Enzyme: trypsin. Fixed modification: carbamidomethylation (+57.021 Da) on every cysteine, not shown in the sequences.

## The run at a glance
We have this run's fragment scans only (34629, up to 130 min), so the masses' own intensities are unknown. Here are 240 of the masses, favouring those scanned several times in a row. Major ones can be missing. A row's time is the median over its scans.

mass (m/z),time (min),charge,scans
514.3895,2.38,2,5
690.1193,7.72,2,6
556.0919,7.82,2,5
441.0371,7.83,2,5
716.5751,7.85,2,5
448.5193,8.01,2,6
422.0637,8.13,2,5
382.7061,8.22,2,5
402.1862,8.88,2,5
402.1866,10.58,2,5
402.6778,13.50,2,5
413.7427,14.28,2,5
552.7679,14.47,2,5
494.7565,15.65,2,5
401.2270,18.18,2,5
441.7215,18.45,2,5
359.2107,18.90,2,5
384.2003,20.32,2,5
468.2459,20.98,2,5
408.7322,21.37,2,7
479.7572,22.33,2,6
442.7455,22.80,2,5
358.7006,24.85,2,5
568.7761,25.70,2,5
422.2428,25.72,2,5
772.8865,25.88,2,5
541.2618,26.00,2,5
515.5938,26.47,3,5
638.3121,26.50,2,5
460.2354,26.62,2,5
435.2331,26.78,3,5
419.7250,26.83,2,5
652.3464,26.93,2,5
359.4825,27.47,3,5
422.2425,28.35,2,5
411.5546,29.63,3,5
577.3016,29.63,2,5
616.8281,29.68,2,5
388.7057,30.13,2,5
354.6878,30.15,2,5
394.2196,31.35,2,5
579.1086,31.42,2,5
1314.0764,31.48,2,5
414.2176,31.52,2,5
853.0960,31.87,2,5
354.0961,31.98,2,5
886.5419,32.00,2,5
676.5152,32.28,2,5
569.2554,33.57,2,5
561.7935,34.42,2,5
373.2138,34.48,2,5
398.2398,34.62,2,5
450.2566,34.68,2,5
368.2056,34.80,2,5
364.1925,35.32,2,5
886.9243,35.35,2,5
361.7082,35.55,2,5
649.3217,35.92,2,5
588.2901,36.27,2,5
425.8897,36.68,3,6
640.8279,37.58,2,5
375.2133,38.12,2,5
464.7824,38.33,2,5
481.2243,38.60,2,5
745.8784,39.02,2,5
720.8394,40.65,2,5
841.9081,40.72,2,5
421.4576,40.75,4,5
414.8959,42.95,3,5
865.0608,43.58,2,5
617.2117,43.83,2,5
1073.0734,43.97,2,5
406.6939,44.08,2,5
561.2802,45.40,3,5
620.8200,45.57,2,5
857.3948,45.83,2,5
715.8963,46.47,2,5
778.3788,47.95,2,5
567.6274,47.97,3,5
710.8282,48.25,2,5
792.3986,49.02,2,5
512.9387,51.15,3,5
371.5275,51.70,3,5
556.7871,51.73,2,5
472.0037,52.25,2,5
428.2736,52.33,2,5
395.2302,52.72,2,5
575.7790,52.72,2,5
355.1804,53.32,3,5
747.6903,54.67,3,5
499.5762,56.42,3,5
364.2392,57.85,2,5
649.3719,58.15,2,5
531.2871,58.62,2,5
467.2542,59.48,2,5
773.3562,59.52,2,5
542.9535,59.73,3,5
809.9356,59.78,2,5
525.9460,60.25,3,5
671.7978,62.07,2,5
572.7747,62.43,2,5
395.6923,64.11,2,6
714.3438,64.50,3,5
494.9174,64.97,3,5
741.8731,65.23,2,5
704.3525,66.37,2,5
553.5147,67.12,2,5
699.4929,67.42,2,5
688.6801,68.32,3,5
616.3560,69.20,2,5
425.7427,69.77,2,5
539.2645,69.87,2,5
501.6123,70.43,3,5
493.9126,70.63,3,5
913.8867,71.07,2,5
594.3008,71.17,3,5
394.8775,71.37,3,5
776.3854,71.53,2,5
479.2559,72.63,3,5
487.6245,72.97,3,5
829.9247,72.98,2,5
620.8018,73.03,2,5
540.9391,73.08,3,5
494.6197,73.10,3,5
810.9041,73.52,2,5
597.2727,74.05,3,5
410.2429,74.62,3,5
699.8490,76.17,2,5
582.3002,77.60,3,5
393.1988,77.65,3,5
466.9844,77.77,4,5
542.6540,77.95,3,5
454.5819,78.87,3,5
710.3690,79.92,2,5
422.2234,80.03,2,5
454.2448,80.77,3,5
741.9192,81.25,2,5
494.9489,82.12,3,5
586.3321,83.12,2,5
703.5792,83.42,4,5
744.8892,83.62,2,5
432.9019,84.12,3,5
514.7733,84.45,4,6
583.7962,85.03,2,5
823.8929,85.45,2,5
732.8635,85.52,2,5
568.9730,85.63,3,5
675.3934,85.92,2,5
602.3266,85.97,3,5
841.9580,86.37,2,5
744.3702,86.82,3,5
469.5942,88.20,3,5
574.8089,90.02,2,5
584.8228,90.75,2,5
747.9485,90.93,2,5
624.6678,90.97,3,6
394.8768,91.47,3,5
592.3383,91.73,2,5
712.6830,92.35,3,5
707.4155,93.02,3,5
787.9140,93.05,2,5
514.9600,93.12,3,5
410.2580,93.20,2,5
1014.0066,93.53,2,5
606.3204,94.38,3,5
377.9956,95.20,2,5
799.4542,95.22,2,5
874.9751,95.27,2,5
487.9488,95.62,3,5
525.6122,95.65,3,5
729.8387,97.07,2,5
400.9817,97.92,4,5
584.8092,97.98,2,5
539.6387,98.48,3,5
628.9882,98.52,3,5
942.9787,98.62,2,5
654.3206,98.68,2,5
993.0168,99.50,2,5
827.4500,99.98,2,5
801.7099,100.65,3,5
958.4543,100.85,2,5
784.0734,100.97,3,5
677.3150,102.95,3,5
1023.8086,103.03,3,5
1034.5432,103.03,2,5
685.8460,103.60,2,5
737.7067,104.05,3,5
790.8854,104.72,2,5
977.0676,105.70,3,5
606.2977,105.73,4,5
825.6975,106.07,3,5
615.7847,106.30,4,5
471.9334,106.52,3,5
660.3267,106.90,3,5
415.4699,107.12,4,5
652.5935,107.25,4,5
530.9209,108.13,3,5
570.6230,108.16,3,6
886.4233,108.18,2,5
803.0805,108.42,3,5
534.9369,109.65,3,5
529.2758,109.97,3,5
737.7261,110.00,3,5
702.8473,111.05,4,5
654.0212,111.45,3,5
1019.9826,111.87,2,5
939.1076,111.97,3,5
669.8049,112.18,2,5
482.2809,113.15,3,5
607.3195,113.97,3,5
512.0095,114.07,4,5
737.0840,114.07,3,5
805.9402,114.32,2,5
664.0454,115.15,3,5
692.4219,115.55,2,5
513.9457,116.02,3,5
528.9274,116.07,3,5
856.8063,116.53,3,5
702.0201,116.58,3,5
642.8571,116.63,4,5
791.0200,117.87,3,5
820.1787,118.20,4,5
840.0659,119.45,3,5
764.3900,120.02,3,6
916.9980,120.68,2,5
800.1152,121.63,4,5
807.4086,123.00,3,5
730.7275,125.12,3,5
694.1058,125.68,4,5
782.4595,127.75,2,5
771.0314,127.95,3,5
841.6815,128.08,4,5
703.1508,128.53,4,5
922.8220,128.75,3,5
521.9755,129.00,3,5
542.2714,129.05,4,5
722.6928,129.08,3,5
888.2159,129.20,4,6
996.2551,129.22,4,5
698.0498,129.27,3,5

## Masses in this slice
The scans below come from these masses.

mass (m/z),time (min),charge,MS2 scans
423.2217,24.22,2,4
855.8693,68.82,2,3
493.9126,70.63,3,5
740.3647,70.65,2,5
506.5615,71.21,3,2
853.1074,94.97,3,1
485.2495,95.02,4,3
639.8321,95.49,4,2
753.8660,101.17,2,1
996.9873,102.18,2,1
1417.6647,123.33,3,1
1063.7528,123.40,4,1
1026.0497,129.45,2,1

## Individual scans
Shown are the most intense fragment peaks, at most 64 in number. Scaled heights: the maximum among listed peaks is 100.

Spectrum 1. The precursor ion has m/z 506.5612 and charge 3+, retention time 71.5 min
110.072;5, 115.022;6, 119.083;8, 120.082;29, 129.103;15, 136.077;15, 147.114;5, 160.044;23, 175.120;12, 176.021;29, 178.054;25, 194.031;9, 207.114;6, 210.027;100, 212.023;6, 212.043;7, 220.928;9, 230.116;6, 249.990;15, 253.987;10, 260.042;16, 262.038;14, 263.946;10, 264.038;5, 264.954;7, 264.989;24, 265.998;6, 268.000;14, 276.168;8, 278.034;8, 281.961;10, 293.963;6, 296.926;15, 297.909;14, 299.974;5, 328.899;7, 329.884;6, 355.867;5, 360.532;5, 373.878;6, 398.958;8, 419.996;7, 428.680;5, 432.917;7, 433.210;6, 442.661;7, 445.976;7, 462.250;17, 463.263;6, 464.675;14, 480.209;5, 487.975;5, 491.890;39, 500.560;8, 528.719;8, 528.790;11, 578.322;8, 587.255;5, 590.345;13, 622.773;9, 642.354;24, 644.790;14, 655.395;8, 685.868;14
Leading candidate: TQAPDVYDKWTR with a calcium ion in place of two protons (+37.947 Da); the site is not settled
Confidence: 40%
Alternative assignments: none of these (prob. 60%)
Ions assigned: [(136.077, "immonium Y"), (175.120, "y1"), (230.116, "b2"), (276.168, "y2"), (462.250, "y3"), (500.560, "prec-H2O^3+"), (528.719, "b9^2+"), (590.345, "y4"), (644.790, "y10^2+")]

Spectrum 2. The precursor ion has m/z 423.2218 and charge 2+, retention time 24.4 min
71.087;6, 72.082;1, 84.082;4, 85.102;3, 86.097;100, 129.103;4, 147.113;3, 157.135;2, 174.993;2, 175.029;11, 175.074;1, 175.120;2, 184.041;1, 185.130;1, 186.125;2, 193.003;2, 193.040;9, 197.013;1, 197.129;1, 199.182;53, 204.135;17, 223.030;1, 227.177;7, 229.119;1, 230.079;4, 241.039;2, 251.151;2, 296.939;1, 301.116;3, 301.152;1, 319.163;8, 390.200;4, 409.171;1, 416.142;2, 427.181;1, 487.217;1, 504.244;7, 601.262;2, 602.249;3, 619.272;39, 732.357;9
Leading candidate: LIDNADGK
Confidence: 99%
Alternative assignments: none
Ions assigned: [(84.082, "immonium K-NH3"), (86.097, "immonium L/I"), (129.103, "y1-H2O"), (147.113, "y1"), (186.125, "y2-H2O"), (199.182, "a2"), (204.135, "y2"), (227.177, "b2"), (229.119, "int(ID)"), (230.079, "int(DN)"), (301.116, "int(DNA)"), (301.152, "y3-H2O"), (319.163, "y3"), (390.200, "y4"), (416.142, "int(DNAD)"), (487.217, "y5-NH3"), (504.244, "y5"), (601.262, "y6-H2O"), (602.249, "y6-NH3"), (619.272, "y6"), (732.357, "y7")]

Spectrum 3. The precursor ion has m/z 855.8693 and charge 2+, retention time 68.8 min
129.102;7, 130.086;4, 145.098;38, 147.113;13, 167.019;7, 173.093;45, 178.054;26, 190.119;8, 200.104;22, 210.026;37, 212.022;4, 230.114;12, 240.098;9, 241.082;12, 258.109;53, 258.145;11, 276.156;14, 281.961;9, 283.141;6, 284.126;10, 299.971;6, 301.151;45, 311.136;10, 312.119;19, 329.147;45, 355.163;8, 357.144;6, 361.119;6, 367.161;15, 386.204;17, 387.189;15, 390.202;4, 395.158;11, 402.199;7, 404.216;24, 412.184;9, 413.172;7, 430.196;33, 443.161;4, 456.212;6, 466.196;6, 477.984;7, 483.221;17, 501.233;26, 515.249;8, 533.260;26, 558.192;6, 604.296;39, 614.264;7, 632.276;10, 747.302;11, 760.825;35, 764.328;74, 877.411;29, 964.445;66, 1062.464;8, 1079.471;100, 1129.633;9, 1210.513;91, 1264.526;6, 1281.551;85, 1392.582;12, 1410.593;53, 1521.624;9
Leading candidate: TAQEAMDSLCAEQEK
Confidence: 99%
Alternative assignments: none
Ions assigned: [(129.102, "y1-H2O"), (130.086, "y1-NH3"), (145.098, "a2"), (147.113, "y1"), (173.093, "b2"), (200.104, "int(AQ)"), (230.114, "int(QE-CO)"), (240.098, "int(QE-H2O)"), (258.109, "int(QE)"), (258.145, "y2-H2O"), (276.156, "y2"), (283.141, "b3-H2O"), (284.126, "b3-NH3"), (301.151, "b3"), (311.136, "int(AQE-H2O)"), (329.147, "int(AQE)"), (361.119, "int(CAE)"), (386.204, "y3-H2O"), (387.189, "y3-NH3"), (402.199, "a4"), (404.216, "y3"), (412.184, "b4-H2O"), (413.172, "b4-NH3"), (430.196, "b4"), (483.221, "b5-H2O"), (501.233, "b5"), (515.249, "y4-H2O"), (533.260, "y4"), (604.296, "y5"), (614.264, "b6-H2O"), (632.276, "b6"), (747.302, "b7"), (760.825, "y13-H2O^2+"), (764.328, "y6"), (877.411, "y7"), (964.445, "y8"), (1079.471, "y9"), (1210.513, "y10"), (1264.526, "y11-NH3"), (1281.551, "y11"), (1392.582, "y12-H2O"), (1410.593, "y12"), (1521.624, "y13-NH3")]

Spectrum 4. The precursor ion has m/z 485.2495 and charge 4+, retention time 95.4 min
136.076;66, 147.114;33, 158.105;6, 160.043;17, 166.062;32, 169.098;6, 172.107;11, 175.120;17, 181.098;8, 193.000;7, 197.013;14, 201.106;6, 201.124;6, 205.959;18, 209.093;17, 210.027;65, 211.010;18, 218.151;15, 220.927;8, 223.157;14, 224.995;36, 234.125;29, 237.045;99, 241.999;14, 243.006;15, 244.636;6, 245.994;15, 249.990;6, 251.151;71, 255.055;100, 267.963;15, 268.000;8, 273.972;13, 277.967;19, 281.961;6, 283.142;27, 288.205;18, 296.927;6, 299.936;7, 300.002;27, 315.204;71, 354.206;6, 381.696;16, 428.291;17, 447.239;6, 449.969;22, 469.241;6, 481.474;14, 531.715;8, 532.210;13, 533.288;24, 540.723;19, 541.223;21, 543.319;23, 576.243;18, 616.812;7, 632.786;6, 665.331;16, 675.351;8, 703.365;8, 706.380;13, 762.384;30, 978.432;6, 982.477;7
Leading candidate: IHPGQPMDKDLYDLPAK
Confidence: 99%
Alternative assignments: none
Ions assigned: [(136.076, "immonium Y"), (147.114, "y1"), (158.105, "y3^2+"), (201.124, "y2-NH3"), (218.151, "y2"), (223.157, "a2"), (251.151, "b2"), (283.142, "int(PGQ)"), (315.204, "y3"), (428.291, "y4"), (469.241, "y12^3+"), (533.288, "b5"), (543.319, "y5"), (616.812, "b11^2+"), (703.365, "y12^2+"), (706.380, "y6")]

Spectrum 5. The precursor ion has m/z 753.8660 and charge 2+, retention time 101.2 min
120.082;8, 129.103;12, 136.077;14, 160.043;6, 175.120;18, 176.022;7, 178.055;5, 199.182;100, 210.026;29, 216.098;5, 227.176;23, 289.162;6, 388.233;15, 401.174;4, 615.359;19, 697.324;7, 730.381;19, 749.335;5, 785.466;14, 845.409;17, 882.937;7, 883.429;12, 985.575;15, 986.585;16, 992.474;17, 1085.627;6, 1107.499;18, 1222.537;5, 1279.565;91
Leading candidate: LIGDDFDDNLVNR as its M+1 isotope
Confidence: 99%
Alternative assignments: none
Ions assigned: [(120.082, "immonium F"), (175.120, "y1"), (199.182, "a2"), (227.176, "b2"), (289.162, "y2"), (388.233, "y3"), (615.359, "y5"), (730.381, "y6"), (845.409, "y7"), (992.474, "y8"), (1107.499, "y9"), (1222.537, "y10"), (1279.565, "y11")]

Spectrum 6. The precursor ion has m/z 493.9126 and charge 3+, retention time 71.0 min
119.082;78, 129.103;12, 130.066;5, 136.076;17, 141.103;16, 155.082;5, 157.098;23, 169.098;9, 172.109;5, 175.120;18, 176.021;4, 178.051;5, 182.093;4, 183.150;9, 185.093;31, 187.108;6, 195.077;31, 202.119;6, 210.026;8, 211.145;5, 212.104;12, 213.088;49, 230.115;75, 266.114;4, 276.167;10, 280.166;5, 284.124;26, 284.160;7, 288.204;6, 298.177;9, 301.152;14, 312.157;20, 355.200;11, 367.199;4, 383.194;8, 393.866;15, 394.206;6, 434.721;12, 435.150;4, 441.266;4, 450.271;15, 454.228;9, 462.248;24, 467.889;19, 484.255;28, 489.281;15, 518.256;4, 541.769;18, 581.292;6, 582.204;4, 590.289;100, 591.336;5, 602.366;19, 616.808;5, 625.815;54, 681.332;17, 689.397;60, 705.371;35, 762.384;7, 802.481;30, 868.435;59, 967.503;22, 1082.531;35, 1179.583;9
Leading candidate: TQAPDVYDKWTR
Confidence: 99%
Alternative assignments: none
Ions assigned: [(136.076, "immonium Y"), (141.103, "int(AP-CO)"), (169.098, "int(AP)"), (175.120, "y1"), (202.119, "a2"), (212.104, "b2-H2O"), (213.088, "b2-NH3"), (230.115, "b2"), (276.167, "y2"), (284.124, "b3-NH3"), (301.152, "b3"), (312.157, "int(PDV)"), (383.194, "int(APDV)"), (393.866, "y9^3+"), (434.721, "y6^2+"), (462.248, "y3"), (484.255, "y7^2+"), (541.769, "y8^2+"), (581.292, "y9-H2O^2+"), (616.808, "y10-H2O^2+"), (625.815, "y10^2+"), (681.332, "y11-NH3^2+"), (705.371, "y5"), (868.435, "y6"), (967.503, "y7"), (1082.531, "y8"), (1179.583, "y9")]

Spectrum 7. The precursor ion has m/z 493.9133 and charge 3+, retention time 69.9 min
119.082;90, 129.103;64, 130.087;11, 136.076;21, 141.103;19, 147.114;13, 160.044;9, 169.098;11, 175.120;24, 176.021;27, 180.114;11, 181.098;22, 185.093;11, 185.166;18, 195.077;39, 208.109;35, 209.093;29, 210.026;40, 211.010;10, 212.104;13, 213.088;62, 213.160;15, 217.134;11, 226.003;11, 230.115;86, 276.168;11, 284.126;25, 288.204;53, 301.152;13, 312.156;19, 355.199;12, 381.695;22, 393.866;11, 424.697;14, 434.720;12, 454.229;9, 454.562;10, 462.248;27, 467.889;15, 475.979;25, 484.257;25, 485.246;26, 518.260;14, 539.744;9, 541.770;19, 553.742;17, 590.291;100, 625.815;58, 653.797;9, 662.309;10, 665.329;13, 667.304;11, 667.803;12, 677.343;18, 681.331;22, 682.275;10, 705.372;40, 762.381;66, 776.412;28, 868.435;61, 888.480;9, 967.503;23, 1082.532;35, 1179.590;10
The same precursor as scan 6. Shared peaks include that scan's y6^2+, y7, y7^2+, y8, y8^2+, y9, y9^3+ and y10^2+.
Leading candidate: TQAPDVYDKWTR
Confidence: 99%
Alternative assignments: none
Ions assigned: [(136.076, "immonium Y"), (141.103, "int(AP-CO)"), (169.098, "int(AP)"), (175.120, "y1"), (212.104, "b2-H2O"), (213.088, "b2-NH3"), (230.115, "b2"), (276.168, "y2"), (284.126, "b3-NH3"), (301.152, "b3"), (312.156, "int(PDV)"), (393.866, "y9^3+"), (434.720, "y6^2+"), (462.248, "y3"), (484.257, "y7^2+"), (541.770, "y8^2+"), (590.291, "y9^2+"), (625.815, "y10^2+"), (681.331, "y11-NH3^2+"), (705.372, "y5"), (868.435, "y6"), (967.503, "y7"), (1082.532, "y8"), (1179.590, "y9")]

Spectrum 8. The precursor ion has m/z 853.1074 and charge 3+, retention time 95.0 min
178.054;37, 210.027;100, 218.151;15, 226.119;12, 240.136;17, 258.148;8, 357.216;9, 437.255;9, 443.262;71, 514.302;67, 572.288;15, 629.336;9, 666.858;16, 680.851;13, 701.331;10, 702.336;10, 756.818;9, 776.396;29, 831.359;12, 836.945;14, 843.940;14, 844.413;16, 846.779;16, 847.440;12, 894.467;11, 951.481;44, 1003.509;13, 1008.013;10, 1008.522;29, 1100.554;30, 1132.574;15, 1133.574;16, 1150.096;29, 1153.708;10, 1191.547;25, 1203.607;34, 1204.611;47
Leading candidate: EKVGQIDNPDITEVNRPVDVYR as its M+1 isotope
Confidence: 90%
Alternative assignments: none
Ions assigned: [(240.136, "b2-H2O"), (258.148, "b2"), (357.216, "b3"), (437.255, "y3"), (836.945, "y14^2+"), (846.779, "prec-H2O^3+"), (951.481, "y16^2+"), (1008.013, "y17^2+"), (1008.522, "y17^2+ M+1"), (1100.554, "y19^2+"), (1150.096, "y20^2+")]

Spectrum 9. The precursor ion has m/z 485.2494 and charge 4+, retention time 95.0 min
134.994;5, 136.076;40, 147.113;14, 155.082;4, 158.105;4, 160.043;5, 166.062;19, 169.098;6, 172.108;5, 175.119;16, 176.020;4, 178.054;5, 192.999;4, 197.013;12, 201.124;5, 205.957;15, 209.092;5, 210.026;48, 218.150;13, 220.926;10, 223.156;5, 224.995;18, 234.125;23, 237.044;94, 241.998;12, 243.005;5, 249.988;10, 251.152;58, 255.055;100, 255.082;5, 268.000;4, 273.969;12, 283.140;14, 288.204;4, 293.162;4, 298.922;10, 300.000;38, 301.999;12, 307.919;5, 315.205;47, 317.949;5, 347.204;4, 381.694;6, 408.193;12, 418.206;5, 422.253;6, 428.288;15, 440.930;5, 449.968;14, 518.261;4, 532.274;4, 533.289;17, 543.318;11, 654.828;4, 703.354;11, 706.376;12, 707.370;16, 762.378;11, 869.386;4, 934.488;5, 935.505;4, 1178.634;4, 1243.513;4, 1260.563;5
Same precursor as scan 4 and at about the same time. Recurring here: scan 4's y1, y2, y3, y3^2+, y4, y5, y6 and y12^2+.
Leading candidate: IHPGQPMDKDLYDLPAK
Confidence: 99%
Alternative assignments: none
Ions assigned: [(136.076, "immonium Y"), (147.113, "y1"), (158.105, "y3^2+"), (201.124, "y2-NH3"), (218.150, "y2"), (223.156, "a2"), (251.152, "b2"), (283.140, "int(PGQ)"), (315.205, "y3"), (428.288, "y4"), (533.289, "b5"), (543.318, "y5"), (654.828, "y11^2+"), (703.354, "y12^2+"), (706.376, "y6"), (934.488, "y8")]

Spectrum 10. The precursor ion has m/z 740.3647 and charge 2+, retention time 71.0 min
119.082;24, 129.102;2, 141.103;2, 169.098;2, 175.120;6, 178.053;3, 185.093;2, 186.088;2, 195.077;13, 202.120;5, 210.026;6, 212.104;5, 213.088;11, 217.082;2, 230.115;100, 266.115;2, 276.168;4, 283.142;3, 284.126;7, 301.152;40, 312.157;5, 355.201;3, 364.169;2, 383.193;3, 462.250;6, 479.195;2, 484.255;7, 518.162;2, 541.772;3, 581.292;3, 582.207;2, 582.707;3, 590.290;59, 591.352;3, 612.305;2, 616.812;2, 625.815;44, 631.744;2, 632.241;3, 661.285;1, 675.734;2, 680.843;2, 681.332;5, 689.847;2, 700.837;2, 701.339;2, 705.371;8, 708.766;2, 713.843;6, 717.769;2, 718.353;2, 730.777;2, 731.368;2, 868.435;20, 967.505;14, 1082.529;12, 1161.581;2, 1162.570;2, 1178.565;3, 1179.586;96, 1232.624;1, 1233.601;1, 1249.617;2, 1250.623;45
Same neutral mass as scan 6, in a different charge state and at about the same time. Shared peaks include that scan's y5, y6, y7, y7^2+, y8, y8^2+, y9 and y10^2+.
Leading candidate: TQAPDVYDKWTR
Confidence: 99%
Alternative assignments: none
Ions assigned: [(141.103, "int(AP-CO)"), (169.098, "int(AP)"), (175.120, "y1"), (202.120, "a2"), (212.104, "b2-H2O"), (213.088, "b2-NH3"), (230.115, "b2"), (276.168, "y2"), (283.142, "b3-H2O"), (284.126, "b3-NH3"), (301.152, "b3"), (312.157, "int(PDV)"), (383.193, "int(APDV)"), (462.250, "y3"), (484.255, "y7^2+"), (541.772, "y8^2+"), (581.292, "y9-H2O^2+"), (590.290, "y9^2+"), (612.305, "b6"), (616.812, "y10-H2O^2+"), (625.815, "y10^2+"), (680.843, "y11-H2O^2+"), (681.332, "y11-NH3^2+"), (689.847, "y11^2+"), (705.371, "y5"), (731.368, "prec-H2O^2+"), (868.435, "y6"), (967.505, "y7"), (1082.529, "y8"), (1161.581, "y9-H2O"), (1179.586, "y9"), (1233.601, "y10-NH3"), (1250.623, "y10")]

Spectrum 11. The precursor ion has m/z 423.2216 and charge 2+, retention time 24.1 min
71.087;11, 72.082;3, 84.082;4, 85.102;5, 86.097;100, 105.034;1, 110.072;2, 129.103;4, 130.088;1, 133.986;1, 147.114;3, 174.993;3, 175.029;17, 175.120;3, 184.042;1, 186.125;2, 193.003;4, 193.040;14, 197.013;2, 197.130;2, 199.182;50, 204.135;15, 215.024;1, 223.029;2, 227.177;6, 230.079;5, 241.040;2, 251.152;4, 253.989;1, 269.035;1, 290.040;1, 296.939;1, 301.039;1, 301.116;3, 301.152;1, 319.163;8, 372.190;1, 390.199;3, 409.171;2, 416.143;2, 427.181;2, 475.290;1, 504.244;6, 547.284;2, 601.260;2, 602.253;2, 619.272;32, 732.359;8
The same precursor as scan 2 and at about the same time. Recurring here: scan 2's b2, y1, y2, y3, y4, y5, y6 and y7.
Leading candidate: LIDNADGK
Confidence: 99%
Alternative assignments: none
Ions assigned: [(84.082, "immonium K-NH3"), (86.097, "immonium L/I"), (129.103, "y1-H2O"), (130.088, "y1-NH3"), (147.114, "y1"), (186.125, "y2-H2O"), (199.182, "a2"), (204.135, "y2"), (227.177, "b2"), (230.079, "int(DN)"), (301.116, "int(DNA)"), (301.152, "y3-H2O"), (319.163, "y3"), (372.190, "y4-H2O"), (390.199, "y4"), (416.143, "int(DNAD)"), (504.244, "y5"), (601.260, "y6-H2O"), (619.272, "y6"), (732.359, "y7")]

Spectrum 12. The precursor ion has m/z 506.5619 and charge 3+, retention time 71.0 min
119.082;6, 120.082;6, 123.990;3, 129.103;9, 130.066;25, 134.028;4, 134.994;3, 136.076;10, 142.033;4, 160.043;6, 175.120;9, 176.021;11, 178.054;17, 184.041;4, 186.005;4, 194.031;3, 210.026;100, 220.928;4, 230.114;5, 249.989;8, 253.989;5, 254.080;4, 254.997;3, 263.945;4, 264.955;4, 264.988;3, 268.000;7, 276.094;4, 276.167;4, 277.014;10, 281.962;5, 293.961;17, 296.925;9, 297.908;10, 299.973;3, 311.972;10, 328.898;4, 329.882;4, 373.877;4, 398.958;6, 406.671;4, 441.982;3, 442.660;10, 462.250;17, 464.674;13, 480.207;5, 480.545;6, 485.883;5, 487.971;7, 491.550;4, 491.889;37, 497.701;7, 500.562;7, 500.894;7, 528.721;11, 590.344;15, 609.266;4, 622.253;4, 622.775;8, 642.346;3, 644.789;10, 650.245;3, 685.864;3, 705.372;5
Relative to scan 7, this peptide measures about 37.95 Da heavier. Recurring here: that scan's b2, y1, y2, y3 and y5. Moved by the same mass, divided by the ion's charge: that scan's y9^2+ to 609.266, y10^2+ to 644.789.
Leading candidate: TQAPDVYDKWTR, carrying a calcium ion in place of two protons (+37.947 Da) at an undetermined site
Confidence: 90%
Alternative assignments: none
Ions assigned: [(136.076, "immonium Y"), (175.120, "y1"), (230.114, "b2"), (276.167, "y2"), (462.250, "y3"), (500.562, "prec-H2O^3+"), (500.894, "prec-NH3^3+"), (528.721, "b9^2+"), (590.344, "y4"), (609.266, "y9^2+"), (622.253, "a6"), (644.789, "y10^2+"), (650.245, "b6"), (705.372, "y5")]

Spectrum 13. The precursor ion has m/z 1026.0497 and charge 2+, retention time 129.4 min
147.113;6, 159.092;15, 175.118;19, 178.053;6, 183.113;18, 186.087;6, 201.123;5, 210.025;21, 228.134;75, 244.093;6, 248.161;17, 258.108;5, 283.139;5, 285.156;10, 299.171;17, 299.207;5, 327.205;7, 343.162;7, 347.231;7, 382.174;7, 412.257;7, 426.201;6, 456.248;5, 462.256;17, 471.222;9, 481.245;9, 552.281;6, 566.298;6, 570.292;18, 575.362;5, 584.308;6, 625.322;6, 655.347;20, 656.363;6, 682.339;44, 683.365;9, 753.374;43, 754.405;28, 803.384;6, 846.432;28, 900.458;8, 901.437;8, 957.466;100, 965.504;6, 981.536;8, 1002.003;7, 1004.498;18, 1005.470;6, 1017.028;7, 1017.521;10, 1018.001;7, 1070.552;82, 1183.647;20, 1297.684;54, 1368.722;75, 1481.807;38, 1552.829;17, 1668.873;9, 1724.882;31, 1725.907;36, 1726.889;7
Leading candidate: GAVVGDALANILGFAGYDVTK
Confidence: 90%
Alternative assignments: none
Ions assigned: [(147.113, "y1"), (183.113, "int(VT-H2O)"), (186.087, "int(AN)"), (201.123, "int(VT)"), (228.134, "b3"), (244.093, "int(GDA)"), (248.161, "y2"), (299.171, "int(LAN)"), (299.207, "a4"), (327.205, "b4"), (343.162, "int(VGDA)"), (347.231, "y3"), (412.257, "int(LANI)"), (462.256, "y4"), (481.245, "b6-H2O"), (552.281, "b7-H2O"), (570.292, "b7"), (625.322, "y5"), (682.339, "y6"), (683.365, "b8"), (753.374, "y7"), (754.405, "b9"), (900.458, "y8"), (957.466, "y9"), (981.536, "b11"), (1017.028, "prec-H2O^2+"), (1017.521, "prec-NH3^2+"), (1070.552, "y10"), (1183.647, "y11"), (1297.684, "y12"), (1368.722, "y13"), (1481.807, "y14"), (1552.829, "y15"), (1724.882, "y17")]

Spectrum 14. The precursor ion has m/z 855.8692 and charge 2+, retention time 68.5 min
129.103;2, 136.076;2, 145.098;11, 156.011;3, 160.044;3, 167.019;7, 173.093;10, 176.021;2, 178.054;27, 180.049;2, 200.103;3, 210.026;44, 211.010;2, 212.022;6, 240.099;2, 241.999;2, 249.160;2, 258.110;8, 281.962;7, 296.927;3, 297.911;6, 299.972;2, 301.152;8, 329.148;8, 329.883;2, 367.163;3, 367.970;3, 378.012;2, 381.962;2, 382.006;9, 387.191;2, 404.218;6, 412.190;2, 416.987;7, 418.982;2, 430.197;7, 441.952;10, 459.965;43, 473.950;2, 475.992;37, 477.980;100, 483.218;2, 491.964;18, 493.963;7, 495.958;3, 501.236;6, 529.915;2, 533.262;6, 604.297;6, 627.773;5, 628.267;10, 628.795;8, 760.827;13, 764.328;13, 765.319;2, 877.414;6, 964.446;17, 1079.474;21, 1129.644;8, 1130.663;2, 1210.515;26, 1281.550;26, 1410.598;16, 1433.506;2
Same precursor as scan 3 and at about the same time. Shared peaks include that scan's y5, y6, y7, y8, y9, y10, y11 and y12.
Leading candidate: TAQEAMDSLCAEQEK
Confidence: 99%
Alternative assignments: none
Ions assigned: [(129.103, "y1-H2O"), (145.098, "a2"), (173.093, "b2"), (301.152, "b3"), (329.148, "int(AQE)"), (387.191, "y3-NH3"), (404.218, "y3"), (412.190, "b4-H2O"), (430.197, "b4"), (483.218, "b5-H2O"), (501.236, "b5"), (533.262, "y4"), (604.297, "y5"), (760.827, "y13-H2O^2+"), (764.328, "y6"), (877.414, "y7"), (964.446, "y8"), (1079.474, "y9"), (1210.515, "y10"), (1281.550, "y11"), (1410.598, "y12")]

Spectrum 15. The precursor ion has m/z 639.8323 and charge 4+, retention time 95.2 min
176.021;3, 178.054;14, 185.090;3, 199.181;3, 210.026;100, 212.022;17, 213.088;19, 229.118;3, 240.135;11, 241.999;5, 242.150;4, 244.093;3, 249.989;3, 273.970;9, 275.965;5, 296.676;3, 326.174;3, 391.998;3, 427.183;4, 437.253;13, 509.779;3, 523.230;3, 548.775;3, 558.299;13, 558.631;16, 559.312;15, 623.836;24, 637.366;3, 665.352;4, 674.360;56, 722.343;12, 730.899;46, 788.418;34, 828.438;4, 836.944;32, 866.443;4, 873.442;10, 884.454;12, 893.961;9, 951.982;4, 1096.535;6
Leading candidate: EKVGQIDNPDITEVNRPVDVYR
Confidence: 90%
Alternative assignments: none
Ions assigned: [(213.088, "int(PD)"), (229.118, "int(ID)"), (240.135, "b2-H2O"), (242.150, "int(QI)"), (326.174, "y5^2+"), (437.253, "y3"), (509.779, "y8^2+"), (548.775, "b10^2+"), (558.299, "y14^3+"), (558.631, "y14^3+ M+1"), (559.312, "y9^2+"), (623.836, "y10^2+"), (637.366, "b6-H2O"), (665.352, "y11-H2O^2+"), (674.360, "y11^2+"), (730.899, "y12^2+"), (788.418, "y13^2+"), (828.438, "y14-NH3^2+"), (836.944, "y14^2+"), (866.443, "b8-H2O"), (884.454, "b8"), (893.961, "y15^2+"), (1096.535, "b10")]

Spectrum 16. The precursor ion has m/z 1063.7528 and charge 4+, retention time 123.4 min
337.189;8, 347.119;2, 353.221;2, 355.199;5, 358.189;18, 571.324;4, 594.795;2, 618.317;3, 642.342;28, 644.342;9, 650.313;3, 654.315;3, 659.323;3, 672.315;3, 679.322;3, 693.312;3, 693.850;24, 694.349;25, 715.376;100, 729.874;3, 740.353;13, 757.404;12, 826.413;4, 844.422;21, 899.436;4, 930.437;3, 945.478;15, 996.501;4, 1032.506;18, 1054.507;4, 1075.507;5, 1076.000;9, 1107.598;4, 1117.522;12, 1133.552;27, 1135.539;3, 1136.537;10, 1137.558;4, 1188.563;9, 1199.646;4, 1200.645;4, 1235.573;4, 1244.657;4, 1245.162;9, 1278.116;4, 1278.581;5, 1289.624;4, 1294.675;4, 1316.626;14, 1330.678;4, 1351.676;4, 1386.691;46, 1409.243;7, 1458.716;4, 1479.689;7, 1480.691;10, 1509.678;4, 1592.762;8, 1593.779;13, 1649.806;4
Leading candidate: SIDRVWSGTDAQYLGFNFNVMDSSTAPGVTSTEPGGLESR as its M+3 isotope
Confidence: 70%
Alternative assignments: SIDRVWSGTDAQYLGFN[Deamidated]FNVMDSSTAPGVTSTEPGGLESR as its M+2 isotope (prob. 10%); SIDRVWSGTDAQYLGFNFN[Deamidated]VMDSSTAPGVTSTEPGGLESR as its M+2 isotope (prob. 10%)
Deamidation and a 13C precursor both add about 1 Da.
Ions assigned for the leading candidate: [(355.199, "int(PGVT)"), (358.189, "y7^2+"), (571.324, "b5"), (594.795, "b11^2+"), (618.317, "y6"), (650.313, "b12-NH3^2+"), (693.850, "y14^2+"), (694.349, "y14^2+ M+1"), (715.376, "y7"), (740.353, "b13^2+"), (757.404, "b6"), (826.413, "b7-H2O"), (844.422, "b7"), (945.478, "y9"), (1032.506, "y10"), (1117.522, "b10"), (1133.552, "y11"), (1188.563, "b11"), (1289.624, "y13"), (1316.626, "b12"), (1386.691, "y14"), (1479.689, "b13"), (1480.691, "b27^2+"), (1592.762, "b14"), (1593.779, "b14 M+1"), (1649.806, "b15")]

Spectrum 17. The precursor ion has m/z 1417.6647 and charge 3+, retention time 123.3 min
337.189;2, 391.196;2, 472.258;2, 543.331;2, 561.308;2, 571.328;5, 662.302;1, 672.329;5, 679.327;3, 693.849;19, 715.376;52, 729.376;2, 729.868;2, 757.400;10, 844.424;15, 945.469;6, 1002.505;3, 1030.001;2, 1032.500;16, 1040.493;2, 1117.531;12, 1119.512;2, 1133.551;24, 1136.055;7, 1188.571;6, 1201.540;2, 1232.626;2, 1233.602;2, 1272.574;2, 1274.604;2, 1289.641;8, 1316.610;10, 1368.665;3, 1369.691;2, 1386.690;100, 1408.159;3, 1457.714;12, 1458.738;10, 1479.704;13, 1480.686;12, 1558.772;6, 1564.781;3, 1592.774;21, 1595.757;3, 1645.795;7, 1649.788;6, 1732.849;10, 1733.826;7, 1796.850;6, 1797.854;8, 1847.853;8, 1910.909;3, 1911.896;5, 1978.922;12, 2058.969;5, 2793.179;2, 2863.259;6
Leading candidate: SIDRVWSGTDAQYLGFNFNVMDSSTAPGVTSTEPGGLESR as its M+2 isotope
Confidence: 90%
Alternative assignments: SIDRVWSGTDAQYLGFN[Deamidated]FNVMDSSTAPGVTSTEPGGLESR as its M+1 isotope (prob. 5%)
Deamidation and a 13C precursor both add about 1 Da.
Ions assigned for the leading candidate: [(391.196, "y3"), (472.258, "b4"), (561.308, "y5"), (571.328, "b5"), (693.849, "y14^2+"), (715.376, "y7"), (729.376, "y15^2+"), (757.400, "b6"), (844.424, "b7"), (945.469, "y9"), (1002.505, "b9"), (1032.500, "y10"), (1117.531, "b10"), (1133.551, "y11"), (1136.055, "b20^2+"), (1188.571, "b11"), (1232.626, "y12"), (1289.641, "y13"), (1316.610, "b12"), (1368.665, "y14-H2O"), (1386.690, "y14"), (1457.714, "y15"), (1479.704, "b13"), (1480.686, "b27^2+"), (1558.772, "y16"), (1564.781, "a14"), (1592.774, "b14"), (1645.795, "y17"), (1649.788, "b15"), (1732.849, "y18"), (1796.850, "b16"), (1797.854, "b16 M+1"), (1847.853, "y19"), (1910.909, "b17"), (1911.896, "b17 M+1"), (1978.922, "y20"), (2863.259, "b26")]

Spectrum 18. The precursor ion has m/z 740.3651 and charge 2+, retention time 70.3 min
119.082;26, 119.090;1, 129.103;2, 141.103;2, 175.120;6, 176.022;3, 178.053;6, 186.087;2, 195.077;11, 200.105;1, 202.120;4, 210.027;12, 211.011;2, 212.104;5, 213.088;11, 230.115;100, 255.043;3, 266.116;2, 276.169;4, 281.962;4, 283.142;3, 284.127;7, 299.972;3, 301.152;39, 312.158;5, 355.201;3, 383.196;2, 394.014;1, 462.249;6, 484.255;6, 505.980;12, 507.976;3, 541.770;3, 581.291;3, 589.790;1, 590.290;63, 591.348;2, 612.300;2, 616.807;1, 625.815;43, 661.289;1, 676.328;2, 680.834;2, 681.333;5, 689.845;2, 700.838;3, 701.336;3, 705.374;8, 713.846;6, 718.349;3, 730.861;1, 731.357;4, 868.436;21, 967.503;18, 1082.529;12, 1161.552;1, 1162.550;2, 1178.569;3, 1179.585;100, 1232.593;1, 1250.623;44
Same neutral mass as scan 6, at another charge. The peaks in common include that scan's y5, y6, y7, y7^2+, y8, y8^2+, y9 and y10^2+.
Leading candidate: TQAPDVYDKWTR
Confidence: 99%
Alternative assignments: none
Ions assigned: [(175.120, "y1"), (200.105, "int(QA)"), (202.120, "a2"), (212.104, "b2-H2O"), (213.088, "b2-NH3"), (230.115, "b2"), (276.169, "y2"), (283.142, "b3-H2O"), (284.127, "b3-NH3"), (301.152, "b3"), (312.158, "int(PDV)"), (383.196, "int(APDV)"), (462.249, "y3"), (484.255, "y7^2+"), (541.770, "y8^2+"), (581.291, "y9-H2O^2+"), (590.290, "y9^2+"), (612.300, "b6"), (616.807, "y10-H2O^2+"), (625.815, "y10^2+"), (680.834, "y11-H2O^2+"), (681.333, "y11-NH3^2+"), (689.845, "y11^2+"), (705.374, "y5"), (718.349, "int(PDVYDK)"), (731.357, "prec-H2O^2+"), (868.436, "y6"), (967.503, "y7"), (1082.529, "y8"), (1162.550, "y9-NH3"), (1179.585, "y9"), (1250.623, "y10")]

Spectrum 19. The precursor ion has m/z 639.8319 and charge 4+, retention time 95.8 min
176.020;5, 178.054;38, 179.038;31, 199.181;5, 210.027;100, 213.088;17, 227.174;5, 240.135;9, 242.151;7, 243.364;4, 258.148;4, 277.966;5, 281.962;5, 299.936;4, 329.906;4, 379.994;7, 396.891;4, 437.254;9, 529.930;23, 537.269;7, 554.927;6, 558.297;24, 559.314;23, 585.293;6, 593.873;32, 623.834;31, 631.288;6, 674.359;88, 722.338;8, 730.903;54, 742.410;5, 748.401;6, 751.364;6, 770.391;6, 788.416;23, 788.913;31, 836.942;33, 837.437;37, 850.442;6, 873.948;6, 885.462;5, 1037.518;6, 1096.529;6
The same precursor as scan 15. Shared peaks include scan 15's y3, y9^2+, y10^2+, y11^2+, y12^2+, y13^2+, y14^2+ and y14^3+.
Leading candidate: EKVGQIDNPDITEVNRPVDVYR
Confidence: 90%
Alternative assignments: none
Ions assigned: [(213.088, "int(PD)"), (240.135, "b2-H2O"), (242.151, "int(QI)"), (258.148, "b2"), (437.254, "y3"), (558.297, "y14^3+"), (559.314, "y9^2+"), (623.834, "y10^2+"), (674.359, "y11^2+"), (730.903, "y12^2+"), (748.401, "y6"), (788.416, "y13^2+"), (788.913, "y13^2+ M+1"), (836.942, "y14^2+"), (837.437, "y14^2+ M+1"), (1096.529, "b10")]

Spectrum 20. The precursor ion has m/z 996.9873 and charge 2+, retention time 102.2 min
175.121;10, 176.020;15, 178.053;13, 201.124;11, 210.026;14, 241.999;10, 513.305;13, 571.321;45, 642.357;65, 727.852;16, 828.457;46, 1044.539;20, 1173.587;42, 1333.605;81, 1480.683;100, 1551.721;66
Leading candidate: ISIQAFCETDSVAGPIER
Confidence: 99%
Alternative assignments: none
Ions assigned: [(175.121, "y1"), (201.124, "b2"), (513.305, "b5"), (571.321, "y5"), (642.357, "y6"), (828.457, "y8"), (1044.539, "y10"), (1173.587, "y11"), (1333.605, "y12"), (1480.683, "y13"), (1551.721, "y14")]

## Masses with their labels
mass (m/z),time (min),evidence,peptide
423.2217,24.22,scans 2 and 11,LIDNADGK
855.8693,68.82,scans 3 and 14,TAQEAMDSLCAEQEK
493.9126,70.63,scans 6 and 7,TQAPDVYDKWTR
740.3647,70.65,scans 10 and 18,TQAPDVYDKWTR
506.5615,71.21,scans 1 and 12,"TQAPDVYDKWTR plus a calcium ion in place of two protons (+37.947 Da), site not determined"
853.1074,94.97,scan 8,EKVGQIDNPDITEVNRPVDVYR as its M+1 isotope
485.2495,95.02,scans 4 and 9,IHPGQPMDKDLYDLPAK
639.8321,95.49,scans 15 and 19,EKVGQIDNPDITEVNRPVDVYR
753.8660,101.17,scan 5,LIGDDFDDNLVNR as its M+1 isotope
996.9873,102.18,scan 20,ISIQAFCETDSVAGPIER
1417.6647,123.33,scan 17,SIDRVWSGTDAQYLGFNFNVMDSSTAPGVTSTEPGGLESR as its M+2 isotope
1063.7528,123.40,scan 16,SIDRVWSGTDAQYLGFNFNVMDSSTAPGVTSTEPGGLESR as its M+3 isotope (uncertain)
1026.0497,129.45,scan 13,GAVVGDALANILGFAGYDVTK